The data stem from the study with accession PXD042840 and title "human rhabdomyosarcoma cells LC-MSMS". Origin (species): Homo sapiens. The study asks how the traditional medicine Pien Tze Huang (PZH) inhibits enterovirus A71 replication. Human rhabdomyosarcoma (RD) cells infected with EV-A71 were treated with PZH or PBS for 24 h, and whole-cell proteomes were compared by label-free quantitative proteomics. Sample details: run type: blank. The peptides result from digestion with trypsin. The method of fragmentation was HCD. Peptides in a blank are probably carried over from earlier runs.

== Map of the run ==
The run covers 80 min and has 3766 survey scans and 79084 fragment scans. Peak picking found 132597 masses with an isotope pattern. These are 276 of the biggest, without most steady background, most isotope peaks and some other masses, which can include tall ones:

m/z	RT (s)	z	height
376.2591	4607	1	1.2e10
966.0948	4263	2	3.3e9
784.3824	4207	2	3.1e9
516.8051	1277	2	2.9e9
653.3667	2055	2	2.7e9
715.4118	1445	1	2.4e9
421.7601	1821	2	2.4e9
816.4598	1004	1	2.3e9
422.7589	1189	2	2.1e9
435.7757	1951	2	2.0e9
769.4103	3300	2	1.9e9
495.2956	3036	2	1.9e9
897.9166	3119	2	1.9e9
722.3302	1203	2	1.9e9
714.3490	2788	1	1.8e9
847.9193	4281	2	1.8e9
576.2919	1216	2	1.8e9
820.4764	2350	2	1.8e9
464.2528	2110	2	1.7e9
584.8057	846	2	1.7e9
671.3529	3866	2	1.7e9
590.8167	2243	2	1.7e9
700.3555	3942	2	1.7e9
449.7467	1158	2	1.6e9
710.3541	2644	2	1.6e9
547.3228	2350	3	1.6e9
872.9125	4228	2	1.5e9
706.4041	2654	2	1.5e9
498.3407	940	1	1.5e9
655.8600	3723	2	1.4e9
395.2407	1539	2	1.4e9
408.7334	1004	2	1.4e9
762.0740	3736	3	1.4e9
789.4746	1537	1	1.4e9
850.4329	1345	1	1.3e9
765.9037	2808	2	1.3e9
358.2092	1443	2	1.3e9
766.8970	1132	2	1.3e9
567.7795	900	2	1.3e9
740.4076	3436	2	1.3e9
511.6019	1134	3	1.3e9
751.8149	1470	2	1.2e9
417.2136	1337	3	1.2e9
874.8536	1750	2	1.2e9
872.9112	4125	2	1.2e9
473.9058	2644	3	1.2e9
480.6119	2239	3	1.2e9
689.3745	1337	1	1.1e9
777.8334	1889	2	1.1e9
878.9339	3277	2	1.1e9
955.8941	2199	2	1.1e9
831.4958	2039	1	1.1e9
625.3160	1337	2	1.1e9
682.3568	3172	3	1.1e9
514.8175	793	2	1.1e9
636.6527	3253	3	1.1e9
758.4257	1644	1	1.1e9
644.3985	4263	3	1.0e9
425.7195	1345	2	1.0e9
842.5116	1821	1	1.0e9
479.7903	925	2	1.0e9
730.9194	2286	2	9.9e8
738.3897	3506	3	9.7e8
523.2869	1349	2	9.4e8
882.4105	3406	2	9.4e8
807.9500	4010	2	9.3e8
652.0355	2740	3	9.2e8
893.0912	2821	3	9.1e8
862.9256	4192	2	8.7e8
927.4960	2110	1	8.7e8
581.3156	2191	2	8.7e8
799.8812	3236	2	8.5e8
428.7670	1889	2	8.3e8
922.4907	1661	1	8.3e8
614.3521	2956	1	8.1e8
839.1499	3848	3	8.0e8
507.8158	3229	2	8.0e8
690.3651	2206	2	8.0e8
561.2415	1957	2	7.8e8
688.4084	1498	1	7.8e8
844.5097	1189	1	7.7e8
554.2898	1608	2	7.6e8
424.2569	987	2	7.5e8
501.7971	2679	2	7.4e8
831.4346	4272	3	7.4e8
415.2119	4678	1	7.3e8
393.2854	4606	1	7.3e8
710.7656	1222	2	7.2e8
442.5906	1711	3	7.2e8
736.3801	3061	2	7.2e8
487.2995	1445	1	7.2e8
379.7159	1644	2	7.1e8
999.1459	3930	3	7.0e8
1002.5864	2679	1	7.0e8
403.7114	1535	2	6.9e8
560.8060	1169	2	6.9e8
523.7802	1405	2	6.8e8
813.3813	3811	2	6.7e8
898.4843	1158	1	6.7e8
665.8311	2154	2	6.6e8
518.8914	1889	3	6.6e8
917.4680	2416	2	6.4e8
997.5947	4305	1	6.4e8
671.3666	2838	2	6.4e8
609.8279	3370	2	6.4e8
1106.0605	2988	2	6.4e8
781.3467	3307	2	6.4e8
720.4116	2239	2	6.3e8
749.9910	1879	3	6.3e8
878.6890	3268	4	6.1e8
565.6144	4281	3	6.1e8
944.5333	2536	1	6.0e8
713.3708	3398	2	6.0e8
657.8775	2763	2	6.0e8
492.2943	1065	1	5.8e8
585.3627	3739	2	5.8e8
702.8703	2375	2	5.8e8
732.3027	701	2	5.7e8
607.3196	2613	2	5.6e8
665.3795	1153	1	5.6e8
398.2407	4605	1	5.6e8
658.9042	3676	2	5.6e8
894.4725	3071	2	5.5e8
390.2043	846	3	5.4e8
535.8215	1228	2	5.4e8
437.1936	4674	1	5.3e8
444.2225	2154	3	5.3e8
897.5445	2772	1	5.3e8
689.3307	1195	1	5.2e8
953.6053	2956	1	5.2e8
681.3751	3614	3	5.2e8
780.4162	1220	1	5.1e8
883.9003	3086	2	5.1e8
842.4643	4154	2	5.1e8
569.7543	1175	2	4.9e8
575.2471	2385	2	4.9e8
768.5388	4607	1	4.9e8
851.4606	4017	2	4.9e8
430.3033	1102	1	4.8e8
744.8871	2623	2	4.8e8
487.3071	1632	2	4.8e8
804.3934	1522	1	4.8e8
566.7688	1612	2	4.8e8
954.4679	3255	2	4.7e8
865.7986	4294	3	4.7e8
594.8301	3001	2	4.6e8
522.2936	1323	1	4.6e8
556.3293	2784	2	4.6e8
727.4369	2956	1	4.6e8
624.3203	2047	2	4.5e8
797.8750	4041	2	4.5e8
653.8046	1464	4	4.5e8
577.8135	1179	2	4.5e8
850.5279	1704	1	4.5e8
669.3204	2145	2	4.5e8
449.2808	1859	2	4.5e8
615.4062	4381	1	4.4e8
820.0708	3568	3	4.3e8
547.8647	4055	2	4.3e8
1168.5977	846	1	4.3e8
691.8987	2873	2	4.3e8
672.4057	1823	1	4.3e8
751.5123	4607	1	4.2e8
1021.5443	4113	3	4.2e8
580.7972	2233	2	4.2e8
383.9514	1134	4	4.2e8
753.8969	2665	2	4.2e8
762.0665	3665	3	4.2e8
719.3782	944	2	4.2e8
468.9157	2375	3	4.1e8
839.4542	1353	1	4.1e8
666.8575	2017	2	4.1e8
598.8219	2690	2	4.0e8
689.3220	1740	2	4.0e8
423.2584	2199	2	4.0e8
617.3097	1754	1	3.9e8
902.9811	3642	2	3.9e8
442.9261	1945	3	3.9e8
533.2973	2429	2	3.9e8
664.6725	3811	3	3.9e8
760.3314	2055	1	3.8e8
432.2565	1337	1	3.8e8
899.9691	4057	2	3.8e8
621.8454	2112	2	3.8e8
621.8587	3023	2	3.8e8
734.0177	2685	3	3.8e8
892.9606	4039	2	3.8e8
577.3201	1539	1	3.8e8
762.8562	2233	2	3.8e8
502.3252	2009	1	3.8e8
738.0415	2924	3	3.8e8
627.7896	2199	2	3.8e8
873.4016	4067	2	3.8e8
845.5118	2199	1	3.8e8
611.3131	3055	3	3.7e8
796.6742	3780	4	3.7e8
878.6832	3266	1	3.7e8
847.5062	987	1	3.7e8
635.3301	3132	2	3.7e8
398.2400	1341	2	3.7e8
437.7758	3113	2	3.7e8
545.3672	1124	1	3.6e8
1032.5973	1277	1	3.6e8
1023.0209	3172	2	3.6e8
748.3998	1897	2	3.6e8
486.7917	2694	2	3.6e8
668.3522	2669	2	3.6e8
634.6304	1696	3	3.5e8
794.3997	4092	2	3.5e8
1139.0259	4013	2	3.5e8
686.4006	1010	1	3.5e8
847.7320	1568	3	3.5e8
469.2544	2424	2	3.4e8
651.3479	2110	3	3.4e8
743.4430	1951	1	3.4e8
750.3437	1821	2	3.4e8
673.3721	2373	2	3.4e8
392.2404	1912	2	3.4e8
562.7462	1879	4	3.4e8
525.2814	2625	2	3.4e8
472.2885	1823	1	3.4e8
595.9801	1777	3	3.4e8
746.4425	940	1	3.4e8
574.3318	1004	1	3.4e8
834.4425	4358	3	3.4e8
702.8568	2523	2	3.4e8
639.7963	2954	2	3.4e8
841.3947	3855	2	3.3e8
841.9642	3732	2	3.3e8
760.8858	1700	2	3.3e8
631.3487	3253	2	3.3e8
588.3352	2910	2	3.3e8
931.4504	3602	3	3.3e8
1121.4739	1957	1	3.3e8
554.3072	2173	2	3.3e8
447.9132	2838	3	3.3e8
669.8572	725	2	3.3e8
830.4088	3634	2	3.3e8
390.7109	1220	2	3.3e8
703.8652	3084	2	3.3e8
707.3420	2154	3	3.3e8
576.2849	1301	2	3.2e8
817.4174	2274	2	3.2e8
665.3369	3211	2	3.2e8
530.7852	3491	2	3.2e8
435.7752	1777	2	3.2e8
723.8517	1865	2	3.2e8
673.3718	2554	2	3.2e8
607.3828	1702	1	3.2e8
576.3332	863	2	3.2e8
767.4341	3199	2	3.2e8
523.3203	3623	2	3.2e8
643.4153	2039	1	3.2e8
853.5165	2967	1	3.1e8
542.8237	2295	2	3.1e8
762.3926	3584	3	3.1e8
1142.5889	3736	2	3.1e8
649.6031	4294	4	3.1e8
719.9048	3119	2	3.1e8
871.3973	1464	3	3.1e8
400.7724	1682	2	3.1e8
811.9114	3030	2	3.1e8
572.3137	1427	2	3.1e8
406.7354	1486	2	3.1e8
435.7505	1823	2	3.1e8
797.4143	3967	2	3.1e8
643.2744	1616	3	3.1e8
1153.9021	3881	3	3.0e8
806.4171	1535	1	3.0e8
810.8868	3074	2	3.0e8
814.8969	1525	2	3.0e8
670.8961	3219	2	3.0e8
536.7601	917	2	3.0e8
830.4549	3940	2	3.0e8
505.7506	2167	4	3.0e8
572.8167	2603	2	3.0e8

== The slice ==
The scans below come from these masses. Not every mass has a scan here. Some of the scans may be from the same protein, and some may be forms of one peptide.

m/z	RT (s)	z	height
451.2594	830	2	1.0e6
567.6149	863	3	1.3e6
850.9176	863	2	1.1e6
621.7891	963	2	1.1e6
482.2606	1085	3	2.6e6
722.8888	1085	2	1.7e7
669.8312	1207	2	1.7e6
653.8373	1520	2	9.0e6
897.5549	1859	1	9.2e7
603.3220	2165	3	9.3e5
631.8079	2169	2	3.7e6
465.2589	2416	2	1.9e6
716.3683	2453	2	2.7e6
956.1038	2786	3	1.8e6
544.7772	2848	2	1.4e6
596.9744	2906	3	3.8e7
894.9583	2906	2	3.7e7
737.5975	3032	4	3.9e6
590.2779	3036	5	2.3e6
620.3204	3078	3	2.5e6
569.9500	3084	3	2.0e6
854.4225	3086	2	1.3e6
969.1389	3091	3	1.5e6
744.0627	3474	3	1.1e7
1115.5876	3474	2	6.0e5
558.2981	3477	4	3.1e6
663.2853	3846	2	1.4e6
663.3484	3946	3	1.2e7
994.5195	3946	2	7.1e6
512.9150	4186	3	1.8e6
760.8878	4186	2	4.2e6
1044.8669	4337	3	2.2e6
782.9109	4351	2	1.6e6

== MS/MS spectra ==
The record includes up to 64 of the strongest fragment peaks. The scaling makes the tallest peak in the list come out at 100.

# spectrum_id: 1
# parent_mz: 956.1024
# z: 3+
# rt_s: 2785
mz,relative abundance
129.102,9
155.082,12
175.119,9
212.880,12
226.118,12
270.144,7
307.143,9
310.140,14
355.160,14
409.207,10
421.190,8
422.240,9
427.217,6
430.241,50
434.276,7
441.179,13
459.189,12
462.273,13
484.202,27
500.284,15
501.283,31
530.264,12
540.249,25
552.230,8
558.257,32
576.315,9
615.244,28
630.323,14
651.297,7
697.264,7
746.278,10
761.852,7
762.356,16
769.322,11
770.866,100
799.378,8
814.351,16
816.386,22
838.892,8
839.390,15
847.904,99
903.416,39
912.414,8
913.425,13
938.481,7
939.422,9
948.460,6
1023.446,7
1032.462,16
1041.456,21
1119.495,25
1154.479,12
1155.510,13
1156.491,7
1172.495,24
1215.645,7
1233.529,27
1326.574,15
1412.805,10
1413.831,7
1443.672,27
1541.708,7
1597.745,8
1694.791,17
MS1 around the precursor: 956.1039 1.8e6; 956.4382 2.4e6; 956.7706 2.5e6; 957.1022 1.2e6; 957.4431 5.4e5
Best candidate: MPETVPQEEMPGPPLNSESGEEAPTGR (prob. 99%)
Marked peaks:
| m/z | ion |
|---|---|
| 770.866 | y15^2+ |
| 847.904 | y17^2+ |
| 430.241 | y4 |
| 903.416 | y9 |
| 558.257 | b5 |
| 501.283 | y5 |
| 615.244 | PQEEM internal |
| 484.202 | PQEE internal |
| 1443.672 | y14 |
| 1233.529 | y12 |
| 540.249 | b5-H2O |
| 1119.495 | y11 |
| 1172.495 | b10 |
| 816.386 | y8 |
| 1041.456 | b9 |
| 1694.791 | y17 |
| 762.356 | y15-NH3^2+ |
| 1032.462 | y10 |
| 1326.574 | b12 |
| 839.390 | y17-NH3^2+ |
| 355.160 | PQE internal |
| 630.323 | y6 |
| 462.273 | PGPPL internal |
| 913.425 | y18^2+ |
| 441.179 | b4-H2O |
| 1154.479 | b10-H2O |
| 530.264 | a5 |
| 155.082 | PG internal |
| 226.118 | PQ internal |
| 459.189 | b4 |
| 576.315 | PGPPLN internal |
| 175.119 | y1 |
| 422.240 | PPLN internal |
| 799.378 | y16^2+ |
| 1597.745 | y16 |
| 912.414 | b8 |
| 838.892 | y17-H2O^2+ |
| 1023.446 | b9-H2O |
| 270.144 | APT internal |
| 427.217 | PETV internal |

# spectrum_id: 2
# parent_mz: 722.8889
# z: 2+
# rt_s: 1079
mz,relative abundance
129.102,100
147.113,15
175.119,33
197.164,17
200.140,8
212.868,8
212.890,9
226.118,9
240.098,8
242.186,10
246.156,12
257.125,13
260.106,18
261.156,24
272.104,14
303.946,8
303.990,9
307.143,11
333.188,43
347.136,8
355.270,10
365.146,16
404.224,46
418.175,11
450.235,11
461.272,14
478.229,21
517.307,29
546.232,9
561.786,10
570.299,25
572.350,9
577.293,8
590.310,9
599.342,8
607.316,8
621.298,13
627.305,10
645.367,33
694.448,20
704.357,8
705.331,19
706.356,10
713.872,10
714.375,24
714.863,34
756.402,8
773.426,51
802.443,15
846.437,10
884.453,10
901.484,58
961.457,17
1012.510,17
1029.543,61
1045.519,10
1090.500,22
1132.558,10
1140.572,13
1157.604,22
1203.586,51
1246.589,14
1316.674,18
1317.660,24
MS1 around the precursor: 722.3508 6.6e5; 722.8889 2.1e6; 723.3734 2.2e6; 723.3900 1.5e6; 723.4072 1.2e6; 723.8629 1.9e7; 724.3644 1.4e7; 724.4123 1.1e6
Best candidate: KIIEDQQESLNK (prob. 99%)
Marked peaks:
| m/z | ion |
|---|---|
| 129.102 | y1-H2O |
| 1203.586 | y10 |
| 261.156 | y2 |
| 714.375 | prec-NH3^2+ |
| 1090.500 | y9 |
| 1316.674 | y11 |
| 961.457 | y8 |
| 147.113 | y1 |
| 461.272 | y4 |
| 846.437 | y7 |
| 242.186 | b2 |
| 355.270 | b3 |
| 590.310 | y5 |
| 599.342 | b5 |
Further peaks fit a co-eluting peptide: ASMQQQQQLASAR, charge 2, m/z 723.86; its peaks: y1 175.119, y2 246.156, y3 333.188, y4 404.224, b4 418.175, y5 517.307, b5 546.232, y6 645.367, y7 773.426, y8 901.484, y9 1029.543, y10 1157.604

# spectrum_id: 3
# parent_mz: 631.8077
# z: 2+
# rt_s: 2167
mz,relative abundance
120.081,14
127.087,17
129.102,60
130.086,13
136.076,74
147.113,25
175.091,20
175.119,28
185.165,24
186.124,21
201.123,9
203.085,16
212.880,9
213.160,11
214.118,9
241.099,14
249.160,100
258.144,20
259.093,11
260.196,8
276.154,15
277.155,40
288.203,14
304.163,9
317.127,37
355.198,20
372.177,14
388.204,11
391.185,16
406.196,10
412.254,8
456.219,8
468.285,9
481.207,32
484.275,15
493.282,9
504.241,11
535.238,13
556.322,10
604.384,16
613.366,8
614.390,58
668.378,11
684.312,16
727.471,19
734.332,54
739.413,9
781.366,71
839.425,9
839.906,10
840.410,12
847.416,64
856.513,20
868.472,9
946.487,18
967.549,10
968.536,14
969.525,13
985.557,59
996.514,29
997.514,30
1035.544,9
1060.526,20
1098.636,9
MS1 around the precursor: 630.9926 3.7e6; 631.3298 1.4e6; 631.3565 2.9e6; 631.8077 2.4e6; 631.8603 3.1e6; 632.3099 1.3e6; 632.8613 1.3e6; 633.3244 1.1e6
Best candidate: AMNVLTEAEER (prob. 99%)
Marked peaks:
| m/z | ion |
|---|---|
| 847.416 | y7 |
| 734.332 | y6 |
| 317.127 | b3 |
| 175.119 | y1 |
| 175.091 | a2 |
| 1060.526 | y9 |
| 946.487 | y8 |
| 203.085 | b2 |
| 504.241 | y4 |
| 304.163 | y2 |
Further peaks fit a co-eluting peptide: YLEELPEKLK, charge 2, m/z 631.36; its peaks: y1 147.113, y2 260.196, b2 277.155, b3 406.196, b4 535.238, y5 614.390, y6 727.471, y7 856.513, y8 985.557, y9 1098.636

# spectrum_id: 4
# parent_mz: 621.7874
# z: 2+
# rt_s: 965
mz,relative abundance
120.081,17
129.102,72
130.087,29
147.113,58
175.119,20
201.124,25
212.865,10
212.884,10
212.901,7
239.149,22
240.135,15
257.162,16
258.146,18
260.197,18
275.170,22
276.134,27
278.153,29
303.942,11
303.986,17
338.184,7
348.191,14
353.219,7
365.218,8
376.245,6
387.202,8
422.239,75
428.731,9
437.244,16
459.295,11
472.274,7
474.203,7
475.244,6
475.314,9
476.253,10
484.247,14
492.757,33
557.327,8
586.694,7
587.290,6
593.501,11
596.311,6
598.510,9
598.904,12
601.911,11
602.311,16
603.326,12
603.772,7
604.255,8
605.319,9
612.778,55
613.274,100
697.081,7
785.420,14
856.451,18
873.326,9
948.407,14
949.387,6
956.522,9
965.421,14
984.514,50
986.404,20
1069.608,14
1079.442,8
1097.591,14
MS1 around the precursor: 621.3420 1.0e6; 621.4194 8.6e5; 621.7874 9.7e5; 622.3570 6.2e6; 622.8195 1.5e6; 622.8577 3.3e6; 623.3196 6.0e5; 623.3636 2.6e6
Best candidate: QKLEEDAEMK with a sodium ion in place of a proton (+21.982 Da); the site is not settled (prob. 40%); alternatively something unlisted (prob. 60%)
Marked peaks:
| m/z | ion |
|---|---|
| 613.274 | prec-NH3^2+ |
| 129.102 | y1-H2O |
| 147.113 | y1 |
| 612.778 | prec-H2O^2+ |
| 278.153 | y2 |
| 130.087 | y1-NH3 |
| 239.149 | b2-H2O |
| 986.404 | y8 |
| 257.162 | b2 |
| 240.135 | b2-NH3 |
| 965.421 | b8 |
| 873.326 | y7 |
| 1079.442 | b9-NH3 |
| 353.219 | b3-NH3 |
| 474.203 | b8-H2O^2+ |

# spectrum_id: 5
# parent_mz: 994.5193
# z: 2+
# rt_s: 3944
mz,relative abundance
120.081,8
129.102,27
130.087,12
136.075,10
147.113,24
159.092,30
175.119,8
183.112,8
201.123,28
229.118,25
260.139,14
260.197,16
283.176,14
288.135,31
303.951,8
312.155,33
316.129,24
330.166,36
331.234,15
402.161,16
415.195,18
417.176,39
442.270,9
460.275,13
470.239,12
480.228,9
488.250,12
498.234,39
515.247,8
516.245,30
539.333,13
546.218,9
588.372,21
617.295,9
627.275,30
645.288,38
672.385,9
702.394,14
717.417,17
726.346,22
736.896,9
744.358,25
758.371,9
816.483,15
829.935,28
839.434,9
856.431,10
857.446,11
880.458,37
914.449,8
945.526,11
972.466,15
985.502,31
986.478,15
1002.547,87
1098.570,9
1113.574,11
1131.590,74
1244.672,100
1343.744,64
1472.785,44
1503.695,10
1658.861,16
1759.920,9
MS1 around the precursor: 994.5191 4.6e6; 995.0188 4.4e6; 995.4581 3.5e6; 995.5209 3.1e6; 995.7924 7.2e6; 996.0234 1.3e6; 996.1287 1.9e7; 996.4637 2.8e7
Best candidate: EVTWEVLEGEVEKEALK (prob. 99%)
Marked peaks:
| m/z | ion |
|---|---|
| 1244.672 | y11 |
| 1002.547 | y9 |
| 1131.590 | y10 |
| 1343.744 | y12 |
| 1472.785 | y13 |
| 498.234 | b4-H2O |
| 417.176 | TWE internal |
| 645.288 | b5 |
| 880.458 | y15^2+ |
| 330.166 | b3 |
| 312.155 | b3-H2O |
| 985.502 | prec-H2O^2+ |
| 288.135 | TW internal |
| 627.275 | b5-H2O |
| 159.092 | imm(W) |
| 516.245 | b4 |
| 201.123 | a2 |
| 829.935 | y14^2+ |
| 129.102 | y1-H2O |
| 744.358 | b6 |
| 229.118 | b2 |
| 147.113 | y1 |
| 316.129 | WE internal |
| 726.346 | b6-H2O |
| 588.372 | y5 |
| 415.195 | WEV internal |
| 717.417 | y6 |
| 1658.861 | y14 |
| 260.197 | y2 |
| 331.234 | y3 |
| 816.483 | y7 |
| 986.478 | b8 |
| 260.139 | TW-CO internal |
| 460.275 | y4 |
| 488.250 | a4 |
| 130.087 | y1-NH3 |
| 945.526 | y8 |
| 857.446 | b7 |
| 1113.574 | y10-H2O |
| 442.270 | y4-H2O |
| 1759.920 | y15 |
| 736.896 | y13^2+ |
| 839.434 | b7-H2O |
| 617.295 | a5 |

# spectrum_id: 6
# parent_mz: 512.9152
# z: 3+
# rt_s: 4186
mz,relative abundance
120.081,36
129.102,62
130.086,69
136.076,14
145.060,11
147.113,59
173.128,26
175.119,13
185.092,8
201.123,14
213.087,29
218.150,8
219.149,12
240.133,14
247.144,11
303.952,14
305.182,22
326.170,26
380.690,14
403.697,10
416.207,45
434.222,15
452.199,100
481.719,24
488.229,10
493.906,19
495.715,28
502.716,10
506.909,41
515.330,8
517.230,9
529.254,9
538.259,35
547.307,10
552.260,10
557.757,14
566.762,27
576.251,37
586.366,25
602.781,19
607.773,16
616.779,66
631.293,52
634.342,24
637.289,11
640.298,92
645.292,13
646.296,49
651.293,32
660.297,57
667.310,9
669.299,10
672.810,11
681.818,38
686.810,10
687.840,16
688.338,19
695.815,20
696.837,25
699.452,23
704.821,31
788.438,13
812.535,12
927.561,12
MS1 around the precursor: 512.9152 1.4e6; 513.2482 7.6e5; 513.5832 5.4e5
Best candidate: GSIFVVFDSIESAK with a calcium ion in place of two protons (+37.947 Da); the site is not settled (prob. 90%)
Marked peaks:
| m/z | ion |
|---|---|
| 640.298 | y11^2+ |
| 130.086 | y1-NH3 |
| 129.102 | y1-H2O |
| 147.113 | y1 |
| 631.293 | y11-H2O^2+ |
| 416.207 | y4-H2O |
| 506.909 | prec-H2O^3+ |
| 120.081 | imm(F) |
| 566.762 | y10^2+ |
| 696.837 | y12^2+ |
| 634.342 | y6 |
| 305.182 | y3 |
| 493.906 | y13^3+ |
| 688.338 | y12-H2O^2+ iso1 |
| 687.840 | y12-H2O^2+ |
| 434.222 | y4 |
| 240.133 | b3-H2O |
| 557.757 | y10-H2O^2+ |
| 201.123 | y2-NH3 |
| 145.060 | b2 |
| 547.307 | y5 |
| 517.230 | y9^2+ |
| 218.150 | y2 |

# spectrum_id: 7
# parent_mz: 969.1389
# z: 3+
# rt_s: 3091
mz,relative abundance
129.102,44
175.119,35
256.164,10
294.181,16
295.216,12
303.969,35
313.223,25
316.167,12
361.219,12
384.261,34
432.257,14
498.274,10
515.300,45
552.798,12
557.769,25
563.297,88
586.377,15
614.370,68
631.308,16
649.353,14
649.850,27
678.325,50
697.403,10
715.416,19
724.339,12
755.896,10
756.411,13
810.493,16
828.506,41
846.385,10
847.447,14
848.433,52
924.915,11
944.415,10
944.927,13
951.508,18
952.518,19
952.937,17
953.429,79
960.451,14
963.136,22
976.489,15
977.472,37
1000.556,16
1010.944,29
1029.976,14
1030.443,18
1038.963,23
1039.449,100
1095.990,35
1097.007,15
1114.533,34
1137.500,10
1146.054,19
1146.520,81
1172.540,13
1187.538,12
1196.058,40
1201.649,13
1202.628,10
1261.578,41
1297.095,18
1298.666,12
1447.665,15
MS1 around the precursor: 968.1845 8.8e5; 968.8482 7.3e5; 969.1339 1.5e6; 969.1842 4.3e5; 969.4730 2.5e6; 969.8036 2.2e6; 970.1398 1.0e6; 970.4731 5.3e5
Best candidate: not identified

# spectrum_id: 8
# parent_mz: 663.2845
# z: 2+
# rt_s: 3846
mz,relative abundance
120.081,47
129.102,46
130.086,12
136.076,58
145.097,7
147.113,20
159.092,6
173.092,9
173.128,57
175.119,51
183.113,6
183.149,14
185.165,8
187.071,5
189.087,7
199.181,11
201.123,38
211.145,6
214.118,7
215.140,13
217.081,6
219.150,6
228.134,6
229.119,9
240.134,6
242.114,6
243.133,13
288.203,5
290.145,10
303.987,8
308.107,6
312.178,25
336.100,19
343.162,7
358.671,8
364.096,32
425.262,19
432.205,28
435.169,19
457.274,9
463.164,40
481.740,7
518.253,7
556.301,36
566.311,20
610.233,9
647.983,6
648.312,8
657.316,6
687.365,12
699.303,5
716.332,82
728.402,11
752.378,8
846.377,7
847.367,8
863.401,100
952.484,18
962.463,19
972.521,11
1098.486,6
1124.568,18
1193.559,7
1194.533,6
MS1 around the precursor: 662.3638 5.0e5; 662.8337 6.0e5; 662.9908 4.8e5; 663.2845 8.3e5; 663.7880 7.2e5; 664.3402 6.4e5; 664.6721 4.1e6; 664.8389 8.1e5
Best candidate: C[Pyro-carbamidomethyl]GYVFC[Carbamidomethyl]MLHR (prob. 70%); alternatively something unlisted (prob. 30%)
Marked peaks:
| m/z | ion |
|---|---|
| 863.401 | y6 |
| 716.332 | y5 |
| 136.076 | imm(Y) |
| 175.119 | y1 |
| 120.081 | imm(F) |
| 463.164 | b4 |
| 556.301 | y4 |
| 364.096 | b3 |
| 432.205 | y6^2+ |
| 312.178 | y2 |
| 425.262 | y3 |
| 336.100 | a3 |
| 962.463 | y7 |
| 435.169 | a4 |
| 610.233 | b5 |
| 358.671 | y5^2+ |
| 846.377 | y6-NH3 |
| 481.740 | y7^2+ |
| 308.107 | FC[Carbamidomethyl] internal |
| 699.303 | y5-NH3 |

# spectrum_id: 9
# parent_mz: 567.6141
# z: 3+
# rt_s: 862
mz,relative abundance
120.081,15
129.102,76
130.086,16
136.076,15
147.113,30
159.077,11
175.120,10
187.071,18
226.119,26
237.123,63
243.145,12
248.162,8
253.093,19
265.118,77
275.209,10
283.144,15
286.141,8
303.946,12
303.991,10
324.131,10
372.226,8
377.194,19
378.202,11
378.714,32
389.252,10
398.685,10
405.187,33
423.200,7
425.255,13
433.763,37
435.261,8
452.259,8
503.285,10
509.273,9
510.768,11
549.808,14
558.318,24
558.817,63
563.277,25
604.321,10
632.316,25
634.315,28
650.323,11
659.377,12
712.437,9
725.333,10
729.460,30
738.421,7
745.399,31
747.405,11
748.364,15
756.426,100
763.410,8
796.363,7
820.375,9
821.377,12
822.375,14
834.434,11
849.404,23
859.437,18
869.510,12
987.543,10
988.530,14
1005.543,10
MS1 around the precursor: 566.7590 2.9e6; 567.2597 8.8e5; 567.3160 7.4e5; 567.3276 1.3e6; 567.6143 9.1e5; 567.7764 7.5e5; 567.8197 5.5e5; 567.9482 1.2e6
Best candidate: DHAATTAGAASLAGGHHR (prob. 90%)
Marked peaks:
| m/z | ion |
|---|---|
| 634.315 | y6 |
| 563.277 | y5 |
| 253.093 | b2 |
| 747.405 | y7 |
| 834.434 | y8 |
| 398.685 | b9^2+ |
| 324.131 | b3 |
| 725.333 | b8 |
| 175.120 | y1 |
| 796.363 | b9 |
Further peaks fit a co-eluting peptide: TYIPPKGETK, charge 2, m/z 567.32; its peaks: y1 147.113, y2 248.162, b2 265.118, b3 378.202, y6 659.377, y7 756.426, y8 869.510

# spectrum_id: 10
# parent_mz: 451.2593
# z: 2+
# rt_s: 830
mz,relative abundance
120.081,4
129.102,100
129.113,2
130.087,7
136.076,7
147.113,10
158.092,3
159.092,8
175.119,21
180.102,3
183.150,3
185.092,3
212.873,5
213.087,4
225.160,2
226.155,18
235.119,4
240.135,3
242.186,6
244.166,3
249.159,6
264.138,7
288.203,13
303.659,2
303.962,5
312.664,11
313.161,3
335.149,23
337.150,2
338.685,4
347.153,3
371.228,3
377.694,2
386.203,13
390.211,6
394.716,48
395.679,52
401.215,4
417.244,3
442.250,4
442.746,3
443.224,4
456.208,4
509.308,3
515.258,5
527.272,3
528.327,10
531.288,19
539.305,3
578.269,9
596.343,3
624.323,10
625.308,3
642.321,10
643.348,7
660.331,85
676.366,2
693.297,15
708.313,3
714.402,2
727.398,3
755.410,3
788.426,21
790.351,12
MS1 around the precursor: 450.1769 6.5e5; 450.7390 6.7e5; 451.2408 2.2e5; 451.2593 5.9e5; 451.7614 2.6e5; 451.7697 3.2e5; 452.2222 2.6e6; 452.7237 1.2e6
Best candidate: IKENELR (prob. 99%)
Marked peaks:
| m/z | ion |
|---|---|
| 660.331 | y5 |
| 394.716 | y6^2+ |
| 788.426 | y6 |
| 175.119 | y1 |
| 531.288 | y4 |
| 288.203 | y2 |
| 386.203 | y6-NH3^2+ |
| 642.321 | y5-H2O |
| 242.186 | b2 |
| 442.250 | prec-H2O^2+ |
| 371.228 | b3 |
| 727.398 | b6 |
| 158.092 | y1-NH3 |
| 442.746 | prec-NH3^2+ |
| 417.244 | y3 |
| 129.113 | imm(R) |
| 225.160 | b2-NH3 |

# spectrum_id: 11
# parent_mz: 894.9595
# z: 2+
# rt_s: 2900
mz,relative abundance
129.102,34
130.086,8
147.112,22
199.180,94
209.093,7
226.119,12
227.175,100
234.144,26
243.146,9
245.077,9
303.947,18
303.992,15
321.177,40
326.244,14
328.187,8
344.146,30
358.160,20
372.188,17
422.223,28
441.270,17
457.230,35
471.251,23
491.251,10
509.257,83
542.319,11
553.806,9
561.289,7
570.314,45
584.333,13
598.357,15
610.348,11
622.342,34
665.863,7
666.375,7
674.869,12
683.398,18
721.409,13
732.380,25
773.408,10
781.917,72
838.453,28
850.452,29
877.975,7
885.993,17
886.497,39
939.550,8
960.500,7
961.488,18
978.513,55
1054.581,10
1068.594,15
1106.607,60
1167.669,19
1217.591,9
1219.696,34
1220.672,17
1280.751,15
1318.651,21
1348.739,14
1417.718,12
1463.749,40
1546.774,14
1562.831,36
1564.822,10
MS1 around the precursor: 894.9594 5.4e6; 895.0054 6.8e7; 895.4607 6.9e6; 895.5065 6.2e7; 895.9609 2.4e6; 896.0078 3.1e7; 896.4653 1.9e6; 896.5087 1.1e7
Best candidate: NKEVTWEVLEGEVEK (prob. 90%)
Marked peaks:
| m/z | ion |
|---|---|
| 129.102 | y1-H2O |
| 471.251 | b4 |
| 147.112 | y1 |
| 1318.651 | y11 |
| 372.188 | b3 |
| 1546.774 | y13 |
| 226.119 | b2-NH3 |
| 1417.718 | y12 |
| 1217.591 | y10 |
| 243.146 | b2 |
| 130.086 | y1-NH3 |
| 561.289 | y5 |

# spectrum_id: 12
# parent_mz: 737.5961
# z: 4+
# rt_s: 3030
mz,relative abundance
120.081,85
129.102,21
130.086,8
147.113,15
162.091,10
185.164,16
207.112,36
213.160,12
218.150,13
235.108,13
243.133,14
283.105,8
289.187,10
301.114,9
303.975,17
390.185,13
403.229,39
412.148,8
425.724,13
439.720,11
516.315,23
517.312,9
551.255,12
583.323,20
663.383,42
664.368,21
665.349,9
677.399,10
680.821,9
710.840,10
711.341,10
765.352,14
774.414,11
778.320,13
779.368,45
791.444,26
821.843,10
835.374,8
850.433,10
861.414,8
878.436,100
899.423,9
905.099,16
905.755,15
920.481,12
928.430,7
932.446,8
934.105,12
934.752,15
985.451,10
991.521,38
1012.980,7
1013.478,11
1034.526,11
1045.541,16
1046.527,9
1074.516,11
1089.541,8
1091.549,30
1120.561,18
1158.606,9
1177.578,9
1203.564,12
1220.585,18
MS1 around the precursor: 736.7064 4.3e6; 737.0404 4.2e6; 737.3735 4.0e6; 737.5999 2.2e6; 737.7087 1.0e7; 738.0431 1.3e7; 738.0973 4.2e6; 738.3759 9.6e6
Best candidate: FSGDLDDQTC[Carbamidomethyl]REDLHILFSN[Deamidated]HGEIK (prob. 85%); alternatively something unlisted (prob. 15%)
Marked peaks:
| m/z | ion |
|---|---|
| 120.081 | imm(F) |
| 207.112 | a2 |
| 129.102 | y1-H2O |
| 583.323 | y5 |
| 1045.541 | y9 |
| 905.099 | y23^3+ |
| 147.113 | y1 |
| 235.108 | b2 |
| 934.105 | y24^3+ |
| 1158.606 | y10 |
| 932.446 | y8 |
| 130.086 | y1-NH3 |

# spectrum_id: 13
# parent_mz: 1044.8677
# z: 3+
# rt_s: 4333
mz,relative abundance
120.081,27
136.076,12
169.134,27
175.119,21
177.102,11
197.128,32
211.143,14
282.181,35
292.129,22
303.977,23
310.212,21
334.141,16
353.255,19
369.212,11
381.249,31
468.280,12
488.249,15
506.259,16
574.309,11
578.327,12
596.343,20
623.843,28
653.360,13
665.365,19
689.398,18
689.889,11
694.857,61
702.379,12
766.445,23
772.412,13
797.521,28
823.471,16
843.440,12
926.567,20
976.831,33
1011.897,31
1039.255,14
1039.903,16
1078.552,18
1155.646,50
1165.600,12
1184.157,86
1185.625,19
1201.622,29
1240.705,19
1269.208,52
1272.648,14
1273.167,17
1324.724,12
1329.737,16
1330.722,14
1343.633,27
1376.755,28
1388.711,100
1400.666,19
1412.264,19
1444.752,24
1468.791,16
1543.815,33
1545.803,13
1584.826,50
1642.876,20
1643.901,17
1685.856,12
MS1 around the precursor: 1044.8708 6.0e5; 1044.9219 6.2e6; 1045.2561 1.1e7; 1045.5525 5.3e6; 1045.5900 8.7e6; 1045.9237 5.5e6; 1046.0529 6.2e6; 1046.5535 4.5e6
Best candidate: GFPTDATLDDIKEWLEDKGQVLNIQMR (prob. 60%); alternatively something unlisted (prob. 40%)
Marked peaks:
| m/z | ion |
|---|---|
| 976.831 | y25^3+ |
| 1543.815 | y13 |
| 120.081 | imm(F) |
| 175.119 | y1 |
| 1272.648 | y21^2+ |
| 772.412 | y13^2+ |
| 1165.600 | y19^2+ |
| 177.102 | a2 |
Further peaks fit a co-eluting peptide: AGYITPVPGGVGPMTVAMLMK, charge 2, m/z 1045.55; its peaks: b3 292.129, b5 506.259, b7 702.379, y16 1584.826

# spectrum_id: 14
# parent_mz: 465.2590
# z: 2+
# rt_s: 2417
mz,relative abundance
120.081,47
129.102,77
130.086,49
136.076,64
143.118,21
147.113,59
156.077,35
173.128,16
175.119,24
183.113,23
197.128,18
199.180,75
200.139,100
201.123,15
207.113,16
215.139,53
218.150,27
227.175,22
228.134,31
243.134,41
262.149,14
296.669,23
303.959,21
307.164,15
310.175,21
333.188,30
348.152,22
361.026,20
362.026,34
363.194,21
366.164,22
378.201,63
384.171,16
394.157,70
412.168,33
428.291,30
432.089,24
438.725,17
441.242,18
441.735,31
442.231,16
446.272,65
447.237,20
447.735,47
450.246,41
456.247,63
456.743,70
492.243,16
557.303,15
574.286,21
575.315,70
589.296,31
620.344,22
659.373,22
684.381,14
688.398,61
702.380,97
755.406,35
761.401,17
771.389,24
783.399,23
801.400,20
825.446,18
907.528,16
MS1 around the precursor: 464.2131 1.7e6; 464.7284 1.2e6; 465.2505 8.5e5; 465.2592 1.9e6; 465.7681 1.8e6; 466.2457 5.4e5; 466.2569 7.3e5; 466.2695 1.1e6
Best candidate: NLLEKYK and a sodium ion in place of a proton (+21.982 Da), position not fixed by the fragments (prob. 90%)
Marked peaks:
| m/z | ion |
|---|---|
| 200.139 | a2 |
| 702.380 | y5 |
| 129.102 | y1-H2O |
| 456.743 | prec-NH3^2+ |
| 136.076 | imm(Y) |
| 456.247 | prec-H2O^2+ |
| 378.201 | LLE[Cation:Na] internal |
| 147.113 | y1 |
| 130.086 | y1-NH3 |
| 755.406 | a6 |
| 589.296 | y4 |
| 228.134 | b2 |
| 783.399 | b6 |
| 620.344 | b5 |
| 310.175 | y2 |
| 492.243 | b4 |

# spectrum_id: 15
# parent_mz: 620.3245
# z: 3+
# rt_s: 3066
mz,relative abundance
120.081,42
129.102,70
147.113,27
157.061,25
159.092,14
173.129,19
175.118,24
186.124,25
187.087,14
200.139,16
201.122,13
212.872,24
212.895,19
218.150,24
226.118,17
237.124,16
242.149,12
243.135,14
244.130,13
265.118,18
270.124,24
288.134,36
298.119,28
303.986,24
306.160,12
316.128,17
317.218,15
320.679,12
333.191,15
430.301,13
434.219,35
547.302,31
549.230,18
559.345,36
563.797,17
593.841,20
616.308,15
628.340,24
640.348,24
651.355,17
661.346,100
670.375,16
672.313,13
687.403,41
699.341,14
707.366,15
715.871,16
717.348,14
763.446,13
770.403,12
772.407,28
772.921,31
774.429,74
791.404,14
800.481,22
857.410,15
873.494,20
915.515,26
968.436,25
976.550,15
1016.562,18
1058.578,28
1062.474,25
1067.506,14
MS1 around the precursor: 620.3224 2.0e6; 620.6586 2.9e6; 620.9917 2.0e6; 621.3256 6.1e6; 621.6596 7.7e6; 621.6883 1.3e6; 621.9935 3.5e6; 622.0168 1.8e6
Best candidate: EWLEDKGQVLNIQMR (prob. 99%)
Marked peaks:
| m/z | ion |
|---|---|
| 661.346 | y5 |
| 774.429 | y6 |
| 288.134 | a2 |
| 434.219 | y3 |
| 547.302 | y4 |
| 772.407 | y13^2+ |
| 298.119 | b2-H2O |
| 1058.578 | y9 |
| 968.436 | b8-H2O |
| 175.118 | y1 |
| 873.494 | y7 |
| 593.841 | y10^2+ |
| 316.128 | b2 |
| 651.355 | y11^2+ |
| 715.871 | y12^2+ |
| 707.366 | y12-NH3^2+ |
| 1067.506 | b9-H2O |
| 159.092 | imm(W) |
| 306.160 | y2 |

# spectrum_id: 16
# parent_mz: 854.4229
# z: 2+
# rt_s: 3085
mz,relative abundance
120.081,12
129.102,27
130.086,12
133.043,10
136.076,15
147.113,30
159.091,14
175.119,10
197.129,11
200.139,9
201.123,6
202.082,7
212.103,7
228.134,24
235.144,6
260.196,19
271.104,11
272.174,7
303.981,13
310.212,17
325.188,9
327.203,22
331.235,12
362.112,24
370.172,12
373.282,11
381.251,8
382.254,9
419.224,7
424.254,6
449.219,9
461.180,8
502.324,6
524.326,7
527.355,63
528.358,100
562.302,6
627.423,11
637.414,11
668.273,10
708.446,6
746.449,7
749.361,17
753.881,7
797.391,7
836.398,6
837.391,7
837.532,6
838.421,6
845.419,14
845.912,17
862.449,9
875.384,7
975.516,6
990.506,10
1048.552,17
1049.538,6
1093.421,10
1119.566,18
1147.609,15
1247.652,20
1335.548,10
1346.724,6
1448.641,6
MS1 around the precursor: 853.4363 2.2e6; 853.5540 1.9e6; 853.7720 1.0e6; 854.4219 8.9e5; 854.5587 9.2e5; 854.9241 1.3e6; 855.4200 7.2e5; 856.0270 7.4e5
Best candidate: NSC[Carbamidomethyl]VKEEDMLELLK (prob. 99%)
Marked peaks:
| m/z | ion |
|---|---|
| 147.113 | y1 |
| 129.102 | y1-H2O |
| 362.112 | b3 |
| 1247.652 | y10 |
| 260.196 | y2 |
| 1119.566 | y9 |
| 845.912 | prec-NH3^2+ |
| 845.419 | prec-H2O^2+ |
| 130.086 | y1-NH3 |
| 373.282 | y3 |
| 668.273 | b11^2+ |
| 990.506 | y8 |
| 1335.548 | b11 |
| 133.043 | imm(C(cam)) |
| 1093.421 | b9 |
| 461.180 | b4 |
| 753.881 | y12^2+ |
| 797.391 | y13^2+ |
| 746.449 | y6 |
| 202.082 | b2 |
| 502.324 | y4 |
| 1346.724 | y11 |
| 1448.641 | b12 |

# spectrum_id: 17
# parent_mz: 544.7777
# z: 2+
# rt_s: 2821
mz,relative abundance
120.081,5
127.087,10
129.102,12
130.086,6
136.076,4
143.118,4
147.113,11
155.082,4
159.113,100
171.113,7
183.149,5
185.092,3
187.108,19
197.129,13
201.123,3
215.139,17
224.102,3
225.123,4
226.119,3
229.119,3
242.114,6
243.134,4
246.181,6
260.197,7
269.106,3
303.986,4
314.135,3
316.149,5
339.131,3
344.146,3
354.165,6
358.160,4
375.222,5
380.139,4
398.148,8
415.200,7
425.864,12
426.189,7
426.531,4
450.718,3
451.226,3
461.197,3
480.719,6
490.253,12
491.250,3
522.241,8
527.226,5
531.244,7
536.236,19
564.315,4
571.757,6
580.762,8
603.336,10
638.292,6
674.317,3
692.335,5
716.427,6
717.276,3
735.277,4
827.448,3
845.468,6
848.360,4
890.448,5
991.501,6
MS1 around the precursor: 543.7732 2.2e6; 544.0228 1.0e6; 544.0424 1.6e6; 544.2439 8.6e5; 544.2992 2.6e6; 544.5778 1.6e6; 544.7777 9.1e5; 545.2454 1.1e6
Best candidate: PTDATLDDIK (prob. 90%)
Marked peaks:
| m/z | ion |
|---|---|
| 490.253 | y4 |
| 129.102 | y1-H2O |
| 147.113 | y1 |
| 603.336 | y5 |
| 260.197 | y2 |
| 171.113 | a2 |
| 130.086 | y1-NH3 |
| 991.501 | y9 |
| 890.448 | y8 |
| 375.222 | y3 |
| 314.135 | b3 |

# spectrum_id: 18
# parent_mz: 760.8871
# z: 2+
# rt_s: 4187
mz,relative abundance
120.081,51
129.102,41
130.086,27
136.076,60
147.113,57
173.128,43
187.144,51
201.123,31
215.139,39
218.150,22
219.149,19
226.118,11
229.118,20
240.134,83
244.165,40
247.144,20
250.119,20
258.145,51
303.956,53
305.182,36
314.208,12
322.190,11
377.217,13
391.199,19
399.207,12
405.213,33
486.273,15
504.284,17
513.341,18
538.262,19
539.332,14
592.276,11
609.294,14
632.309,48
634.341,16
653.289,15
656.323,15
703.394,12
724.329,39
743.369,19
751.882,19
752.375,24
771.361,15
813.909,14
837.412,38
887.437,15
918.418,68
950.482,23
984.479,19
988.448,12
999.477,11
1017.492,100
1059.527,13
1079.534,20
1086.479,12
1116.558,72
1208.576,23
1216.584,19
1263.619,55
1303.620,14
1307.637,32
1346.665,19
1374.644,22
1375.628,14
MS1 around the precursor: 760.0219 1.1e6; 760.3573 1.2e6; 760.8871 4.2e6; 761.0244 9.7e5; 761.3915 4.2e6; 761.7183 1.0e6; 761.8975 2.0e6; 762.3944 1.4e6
Compared with scan 6, this peptide measures about 15.96 Da lighter. Recurring here: scan 6's y1, y2, y3 and y6. Moved by the same mass, divided by the ion's charge: scan 6's y11^2+ to 632.309.
Best candidate: GSIFVVFDSIESAK plus a sodium ion in place of a proton (+21.982 Da), site not determined (prob. 90%)
Marked peaks:
| m/z | ion |
|---|---|
| 1017.492 | y9 |
| 240.134 | b3-H2O |
| 1116.558 | y10 |
| 918.418 | y8 |
| 147.113 | y1 |
| 1263.619 | y11 |
| 120.081 | imm(F) |
| 258.145 | b3 |
| 632.309 | y11^2+ |
| 129.102 | y1-H2O |
| 305.182 | y3 |
| 405.213 | b4 |
| 201.123 | y2-NH3 |
| 130.086 | y1-NH3 |
| 752.375 | prec-NH3^2+ |
| 218.150 | y2 |
| 1374.644 | b13 |
| 247.144 | FV internal |
| 1216.584 | b11 |
| 219.149 | FV-CO internal |
| 751.882 | prec-H2O^2+ |
| 1346.665 | a13 |
| 504.284 | b5 |
| 634.341 | y6 |
| 486.273 | b5-H2O |
| 887.437 | b8 |
| 1303.620 | b12 |
| 377.217 | a4 |
| 999.477 | y9-H2O |

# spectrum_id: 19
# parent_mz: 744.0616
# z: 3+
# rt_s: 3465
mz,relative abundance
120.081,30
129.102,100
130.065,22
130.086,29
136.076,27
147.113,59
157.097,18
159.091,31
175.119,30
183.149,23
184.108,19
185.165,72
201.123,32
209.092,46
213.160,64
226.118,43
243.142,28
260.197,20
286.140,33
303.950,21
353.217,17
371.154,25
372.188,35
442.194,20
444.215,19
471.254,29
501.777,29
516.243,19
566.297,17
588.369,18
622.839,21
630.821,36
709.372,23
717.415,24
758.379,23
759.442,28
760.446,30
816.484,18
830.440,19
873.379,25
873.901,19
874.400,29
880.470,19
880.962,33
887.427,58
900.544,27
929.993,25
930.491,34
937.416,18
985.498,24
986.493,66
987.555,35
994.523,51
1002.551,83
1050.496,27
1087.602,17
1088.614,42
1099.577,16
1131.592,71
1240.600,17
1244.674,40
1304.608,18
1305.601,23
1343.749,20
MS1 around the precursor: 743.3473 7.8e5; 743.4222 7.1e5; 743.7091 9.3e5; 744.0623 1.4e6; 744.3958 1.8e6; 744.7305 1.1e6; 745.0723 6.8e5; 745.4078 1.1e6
Compared with scan 5, the neutral mass is about 242.14 Da heavier. The peaks in common include scan 5's y5, y6, y7, y9, y10, y11, y12 and y15^2+. Moved by the same mass: scan 5's b2 to 471.254 (b4 here), b4 to 758.379 (b6 here), b5 to 887.427 (b7 here), b6 to 986.493 (b8 here), b7 to 1099.577 (b9 here).
Best candidate: NKEVTWEVLEGEVEKEALK (prob. 99%)
Marked peaks:
| m/z | ion |
|---|---|
| 129.102 | y1-H2O |
| 1002.551 | y9 |
| 185.165 | VL-CO internal |
| 1131.592 | y10 |
| 986.493 | b8 |
| 213.160 | VL internal |
| 147.113 | y1 |
| 887.427 | b7 |
| 994.523 | y17^2+ |
| 226.118 | b2-NH3 |
| 1244.674 | y11 |
| 372.188 | b3 |
| 930.491 | y16^2+ iso1 |
| 286.140 | GEV internal |
| 201.123 | VT internal |
| 159.091 | imm(W) |
| 501.777 | y9^2+ |
| 130.086 | y1-NH3 |
| 471.254 | b4 |
| 243.142 | b2 |
| 929.993 | y16^2+ |
| 985.498 | y17-H2O^2+ |
| 717.415 | y6 |
| 758.379 | b6 |
| 622.839 | y11^2+ |
| 1343.749 | y12 |
| 260.197 | y2 |
| 880.470 | y15^2+ |
| 516.243 | EVTW internal |
| 444.215 | b7^2+ |
| 588.369 | y5 |
| 816.484 | y7 |
| 566.297 | y10^2+ |
| 1099.577 | b9 |

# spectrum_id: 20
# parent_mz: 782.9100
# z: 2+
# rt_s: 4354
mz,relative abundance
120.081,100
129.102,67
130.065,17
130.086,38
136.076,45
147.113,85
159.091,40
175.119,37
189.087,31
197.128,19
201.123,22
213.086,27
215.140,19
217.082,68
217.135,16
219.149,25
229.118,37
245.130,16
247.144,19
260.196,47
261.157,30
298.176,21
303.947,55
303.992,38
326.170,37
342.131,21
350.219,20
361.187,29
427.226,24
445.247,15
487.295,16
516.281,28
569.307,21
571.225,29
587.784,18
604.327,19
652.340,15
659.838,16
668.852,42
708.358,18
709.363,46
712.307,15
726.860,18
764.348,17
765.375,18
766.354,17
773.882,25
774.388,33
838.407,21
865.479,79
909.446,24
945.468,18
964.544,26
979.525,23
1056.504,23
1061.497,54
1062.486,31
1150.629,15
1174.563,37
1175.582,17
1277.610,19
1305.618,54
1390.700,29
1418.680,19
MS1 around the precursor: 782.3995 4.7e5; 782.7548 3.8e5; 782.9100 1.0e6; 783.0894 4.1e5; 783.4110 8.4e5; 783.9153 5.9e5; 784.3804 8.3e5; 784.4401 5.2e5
Best candidate: LDEGWVPLEIMIK with a sodium ion in place of a proton (+21.982 Da); the site is not settled (prob. 90%)
Marked peaks:
| m/z | ion |
|---|---|
| 147.113 | y1 |
| 865.479 | y7 |
| 129.102 | y1-H2O |
| 1061.497 | b9 |
| 1305.618 | b11 |
| 260.196 | y2 |
| 668.852 | y11^2+ |
| 159.091 | imm(W) |
| 130.086 | y1-NH3 |
| 1174.563 | b10 |
| 229.118 | b2 |
| 774.388 | prec-NH3^2+ |
| 1390.700 | a12 |
| 964.544 | y8 |
| 201.123 | a2 |
| 1418.680 | b12 |
| 1277.610 | a11 |
| 604.327 | y10^2+ |
| 659.838 | y11-H2O^2+ |
| 487.295 | y4-NH3 |
| 1150.629 | y9 |

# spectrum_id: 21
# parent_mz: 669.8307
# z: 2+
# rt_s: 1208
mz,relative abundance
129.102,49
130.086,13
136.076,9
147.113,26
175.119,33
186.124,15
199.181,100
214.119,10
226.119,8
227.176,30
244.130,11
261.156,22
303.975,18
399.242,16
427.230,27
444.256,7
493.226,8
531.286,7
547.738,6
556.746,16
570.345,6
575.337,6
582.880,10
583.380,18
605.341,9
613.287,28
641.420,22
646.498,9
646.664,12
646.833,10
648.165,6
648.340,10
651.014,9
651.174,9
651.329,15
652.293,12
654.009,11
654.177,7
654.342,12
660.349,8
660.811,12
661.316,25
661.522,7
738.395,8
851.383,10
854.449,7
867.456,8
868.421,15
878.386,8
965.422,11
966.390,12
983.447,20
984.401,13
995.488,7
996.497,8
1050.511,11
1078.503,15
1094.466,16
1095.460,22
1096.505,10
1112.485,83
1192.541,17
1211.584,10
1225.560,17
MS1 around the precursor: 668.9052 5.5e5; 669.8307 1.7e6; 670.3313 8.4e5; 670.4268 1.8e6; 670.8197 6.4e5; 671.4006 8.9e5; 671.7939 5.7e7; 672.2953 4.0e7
Best candidate: IIEDQQESLNK plus a sodium ion in place of a proton (+21.982 Da), site not determined (prob. 90%)
Marked peaks:
| m/z | ion |
|---|---|
| 199.181 | a2 |
| 1112.485 | y9 |
| 129.102 | y1-H2O |
| 227.176 | b2 |
| 613.287 | y10^2+ |
| 147.113 | y1 |
| 661.316 | prec-NH3^2+ |
| 1095.460 | y9-NH3 |
| 261.156 | y2 |
| 983.447 | y8 |
| 1225.560 | y10 |
| 1192.541 | b10 |
| 556.746 | y9^2+ |
| 1094.466 | y9-H2O |
| 868.421 | y7 |
| 1078.503 | b9 |
| 130.086 | y1-NH3 |
| 965.422 | b8 |
| 244.130 | y2-NH3 |
| 1050.511 | a9 |
| 851.383 | y7-NH3 |
| 878.386 | b7 |
| 547.738 | y9-H2O^2+ |

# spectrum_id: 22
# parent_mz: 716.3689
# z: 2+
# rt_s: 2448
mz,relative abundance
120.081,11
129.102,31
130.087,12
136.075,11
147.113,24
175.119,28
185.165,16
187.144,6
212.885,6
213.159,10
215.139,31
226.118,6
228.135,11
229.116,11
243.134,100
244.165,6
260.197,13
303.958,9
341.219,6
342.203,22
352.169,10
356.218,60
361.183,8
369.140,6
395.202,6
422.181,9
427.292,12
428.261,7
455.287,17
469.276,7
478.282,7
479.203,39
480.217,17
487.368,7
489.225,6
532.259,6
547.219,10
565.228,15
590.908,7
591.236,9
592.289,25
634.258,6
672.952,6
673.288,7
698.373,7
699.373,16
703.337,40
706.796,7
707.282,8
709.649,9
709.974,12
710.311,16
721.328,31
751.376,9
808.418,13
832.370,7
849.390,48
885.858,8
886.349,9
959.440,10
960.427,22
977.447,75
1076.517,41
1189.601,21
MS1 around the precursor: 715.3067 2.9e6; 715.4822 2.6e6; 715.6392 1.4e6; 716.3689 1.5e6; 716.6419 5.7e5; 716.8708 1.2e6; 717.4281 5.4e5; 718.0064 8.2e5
Best candidate: LELVQQELGSC[Carbamidomethyl]R (prob. 99%)
Marked peaks:
| m/z | ion |
|---|---|
| 243.134 | b2 |
| 977.447 | y8 |
| 356.218 | b3 |
| 849.390 | y7 |
| 1076.517 | y9 |
| 479.203 | y4 |
| 215.139 | a2 |
| 721.328 | y6 |
| 175.119 | y1 |
| 592.289 | y5 |
| 960.427 | y8-NH3 |
| 342.203 | ELV internal |
| 1189.601 | y10 |
| 455.287 | b4 |
| 480.217 | y8-H2O^2+ |
| 185.165 | LV-CO internal |
| 427.292 | a4 |
| 228.135 | VQ internal |
| 959.440 | y8-H2O |
| 213.159 | LV internal |
| 422.181 | y3 |
| 832.370 | y7-NH3 |
| 469.276 | LVQQ internal |
| 341.219 | LVQ internal |
| 489.225 | y8^2+ |

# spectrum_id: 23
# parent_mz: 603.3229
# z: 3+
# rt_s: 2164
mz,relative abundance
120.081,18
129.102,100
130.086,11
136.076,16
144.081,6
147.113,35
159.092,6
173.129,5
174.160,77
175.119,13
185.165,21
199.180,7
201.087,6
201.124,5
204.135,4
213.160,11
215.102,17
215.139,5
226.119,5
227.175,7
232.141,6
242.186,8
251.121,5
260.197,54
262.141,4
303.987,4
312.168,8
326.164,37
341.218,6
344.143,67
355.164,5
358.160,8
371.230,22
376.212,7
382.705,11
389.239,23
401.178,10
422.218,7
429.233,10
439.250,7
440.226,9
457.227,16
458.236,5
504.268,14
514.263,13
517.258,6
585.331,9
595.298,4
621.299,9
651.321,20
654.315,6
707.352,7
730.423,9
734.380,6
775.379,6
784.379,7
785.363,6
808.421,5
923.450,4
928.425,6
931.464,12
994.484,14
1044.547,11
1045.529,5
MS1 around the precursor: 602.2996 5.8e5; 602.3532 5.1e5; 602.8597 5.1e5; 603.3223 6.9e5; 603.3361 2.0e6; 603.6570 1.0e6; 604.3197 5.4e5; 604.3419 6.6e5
Best candidate: REDLHILFSNHGEIK (prob. 99%)
Marked peaks:
| m/z | ion |
|---|---|
| 129.102 | y1-H2O |
| 260.197 | y2 |
| 326.164 | b5^2+ |
| 147.113 | y1 |
| 389.239 | y3 |
| 371.230 | y3-H2O |
| 651.321 | b5 |
| 120.081 | imm(F) |
| 457.227 | y8-H2O^2+ |
| 504.268 | b8-NH3^2+ |
| 514.263 | b4 |
| 931.464 | y8 |
| 382.705 | b6^2+ |
| 130.086 | y1-NH3 |
| 1044.547 | y9 |
| 429.233 | y4-NH3 |
| 401.178 | b3 |
| 358.160 | EDL internal |
| 242.186 | y2-H2O |
| 439.250 | b7^2+ |

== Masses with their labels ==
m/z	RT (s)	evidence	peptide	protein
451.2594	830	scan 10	IKENELR	SMC2 (or a close relative)
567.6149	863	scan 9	DHAATTAGAASLAGGHHR	GTF2E1
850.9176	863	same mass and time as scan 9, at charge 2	DHAATTAGAASLAGGHHR	GTF2E1
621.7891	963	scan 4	QKLEEDAEMK with a sodium ion in place of a proton (+21.982 Da); the site is not settled (only a guess)	SSB, if the peptide is right
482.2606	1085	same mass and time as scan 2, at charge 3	KIIEDQQESLNK	SSB
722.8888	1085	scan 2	KIIEDQQESLNK	SSB
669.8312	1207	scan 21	IIEDQQESLNK plus a sodium ion in place of a proton (+21.982 Da), site not determined	SSB
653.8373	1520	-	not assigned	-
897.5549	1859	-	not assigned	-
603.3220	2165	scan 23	REDLHILFSNHGEIK	SSB
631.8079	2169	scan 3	AMNVLTEAEER	SMC2
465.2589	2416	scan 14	NLLEKYK with a sodium ion in place of a proton (+21.982 Da) (unlocalised)	POP1
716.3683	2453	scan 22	LELVQQELGSC[Carbamidomethyl]R	ZFAND3
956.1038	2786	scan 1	MPETVPQEEMPGPPLNSESGEEAPTGR	POLR1G
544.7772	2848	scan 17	PTDATLDDIK	SSB
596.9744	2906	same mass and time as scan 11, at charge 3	NKEVTWEVLEGEVEK	SSB
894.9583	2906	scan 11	NKEVTWEVLEGEVEK	SSB
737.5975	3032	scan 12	FSGDLDDQTC[Carbamidomethyl]REDLHILFSN[Deamidated]HGEIK	SSB
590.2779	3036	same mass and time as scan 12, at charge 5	FSGDLDDQTC[Carbamidomethyl]REDLHILFSN[Deamidated]HGEIK	SSB
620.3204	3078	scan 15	EWLEDKGQVLNIQMR	SSB
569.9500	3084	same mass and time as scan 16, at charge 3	NSC[Carbamidomethyl]VKEEDMLELLK	GTF2E1
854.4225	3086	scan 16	NSC[Carbamidomethyl]VKEEDMLELLK	GTF2E1
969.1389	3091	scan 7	not assigned	-
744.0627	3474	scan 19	NKEVTWEVLEGEVEKEALK	SSB
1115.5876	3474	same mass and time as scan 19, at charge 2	NKEVTWEVLEGEVEKEALK	SSB
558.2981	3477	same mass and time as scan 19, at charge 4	NKEVTWEVLEGEVEKEALK	SSB
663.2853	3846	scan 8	C[Pyro-carbamidomethyl]GYVFC[Carbamidomethyl]MLHR (uncertain)	ZFAND3, if the peptide is right
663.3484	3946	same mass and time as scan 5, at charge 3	EVTWEVLEGEVEKEALK	SSB
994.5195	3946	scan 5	EVTWEVLEGEVEKEALK	SSB
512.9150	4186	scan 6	GSIFVVFDSIESAK with a calcium ion in place of two protons (+37.947 Da) (unlocalised)	SSB
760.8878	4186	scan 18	GSIFVVFDSIESAK and a sodium ion in place of a proton (+21.982 Da), position not fixed by the fragments	SSB
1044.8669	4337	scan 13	GFPTDATLDDIKEWLEDKGQVLNIQMR (uncertain)	SSB, if the peptide is right
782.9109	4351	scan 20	LDEGWVPLEIMIK and a sodium ion in place of a proton (+21.982 Da), position not fixed by the fragments	SSB

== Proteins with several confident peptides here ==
- Scans 2, 5, 6, 11, 12, 15, 17, 18, 19, 20, 21 and 23: 11 peptides of Lupus La protein (SSB, P05455). These scans cover residues 42-54, 119-143, 152-165, 236-260 and 298-328 of its 408 residues. Scans 4 and 13 may belong here too.
- Scans 3 and 10: 2 peptides of Structural maintenance of chromosomes protein 2 (SMC2, O95347). These scans cover residues 690-696 and 987-997 of its 1197 residues. 1 of the peptides could also come from a close relative.
- Scans 9 and 16: 2 peptides of General transcription factor IIE subunit 1 (GTF2E1, P29083). These scans cover residues 40-53 and 219-236 of its 439 residues.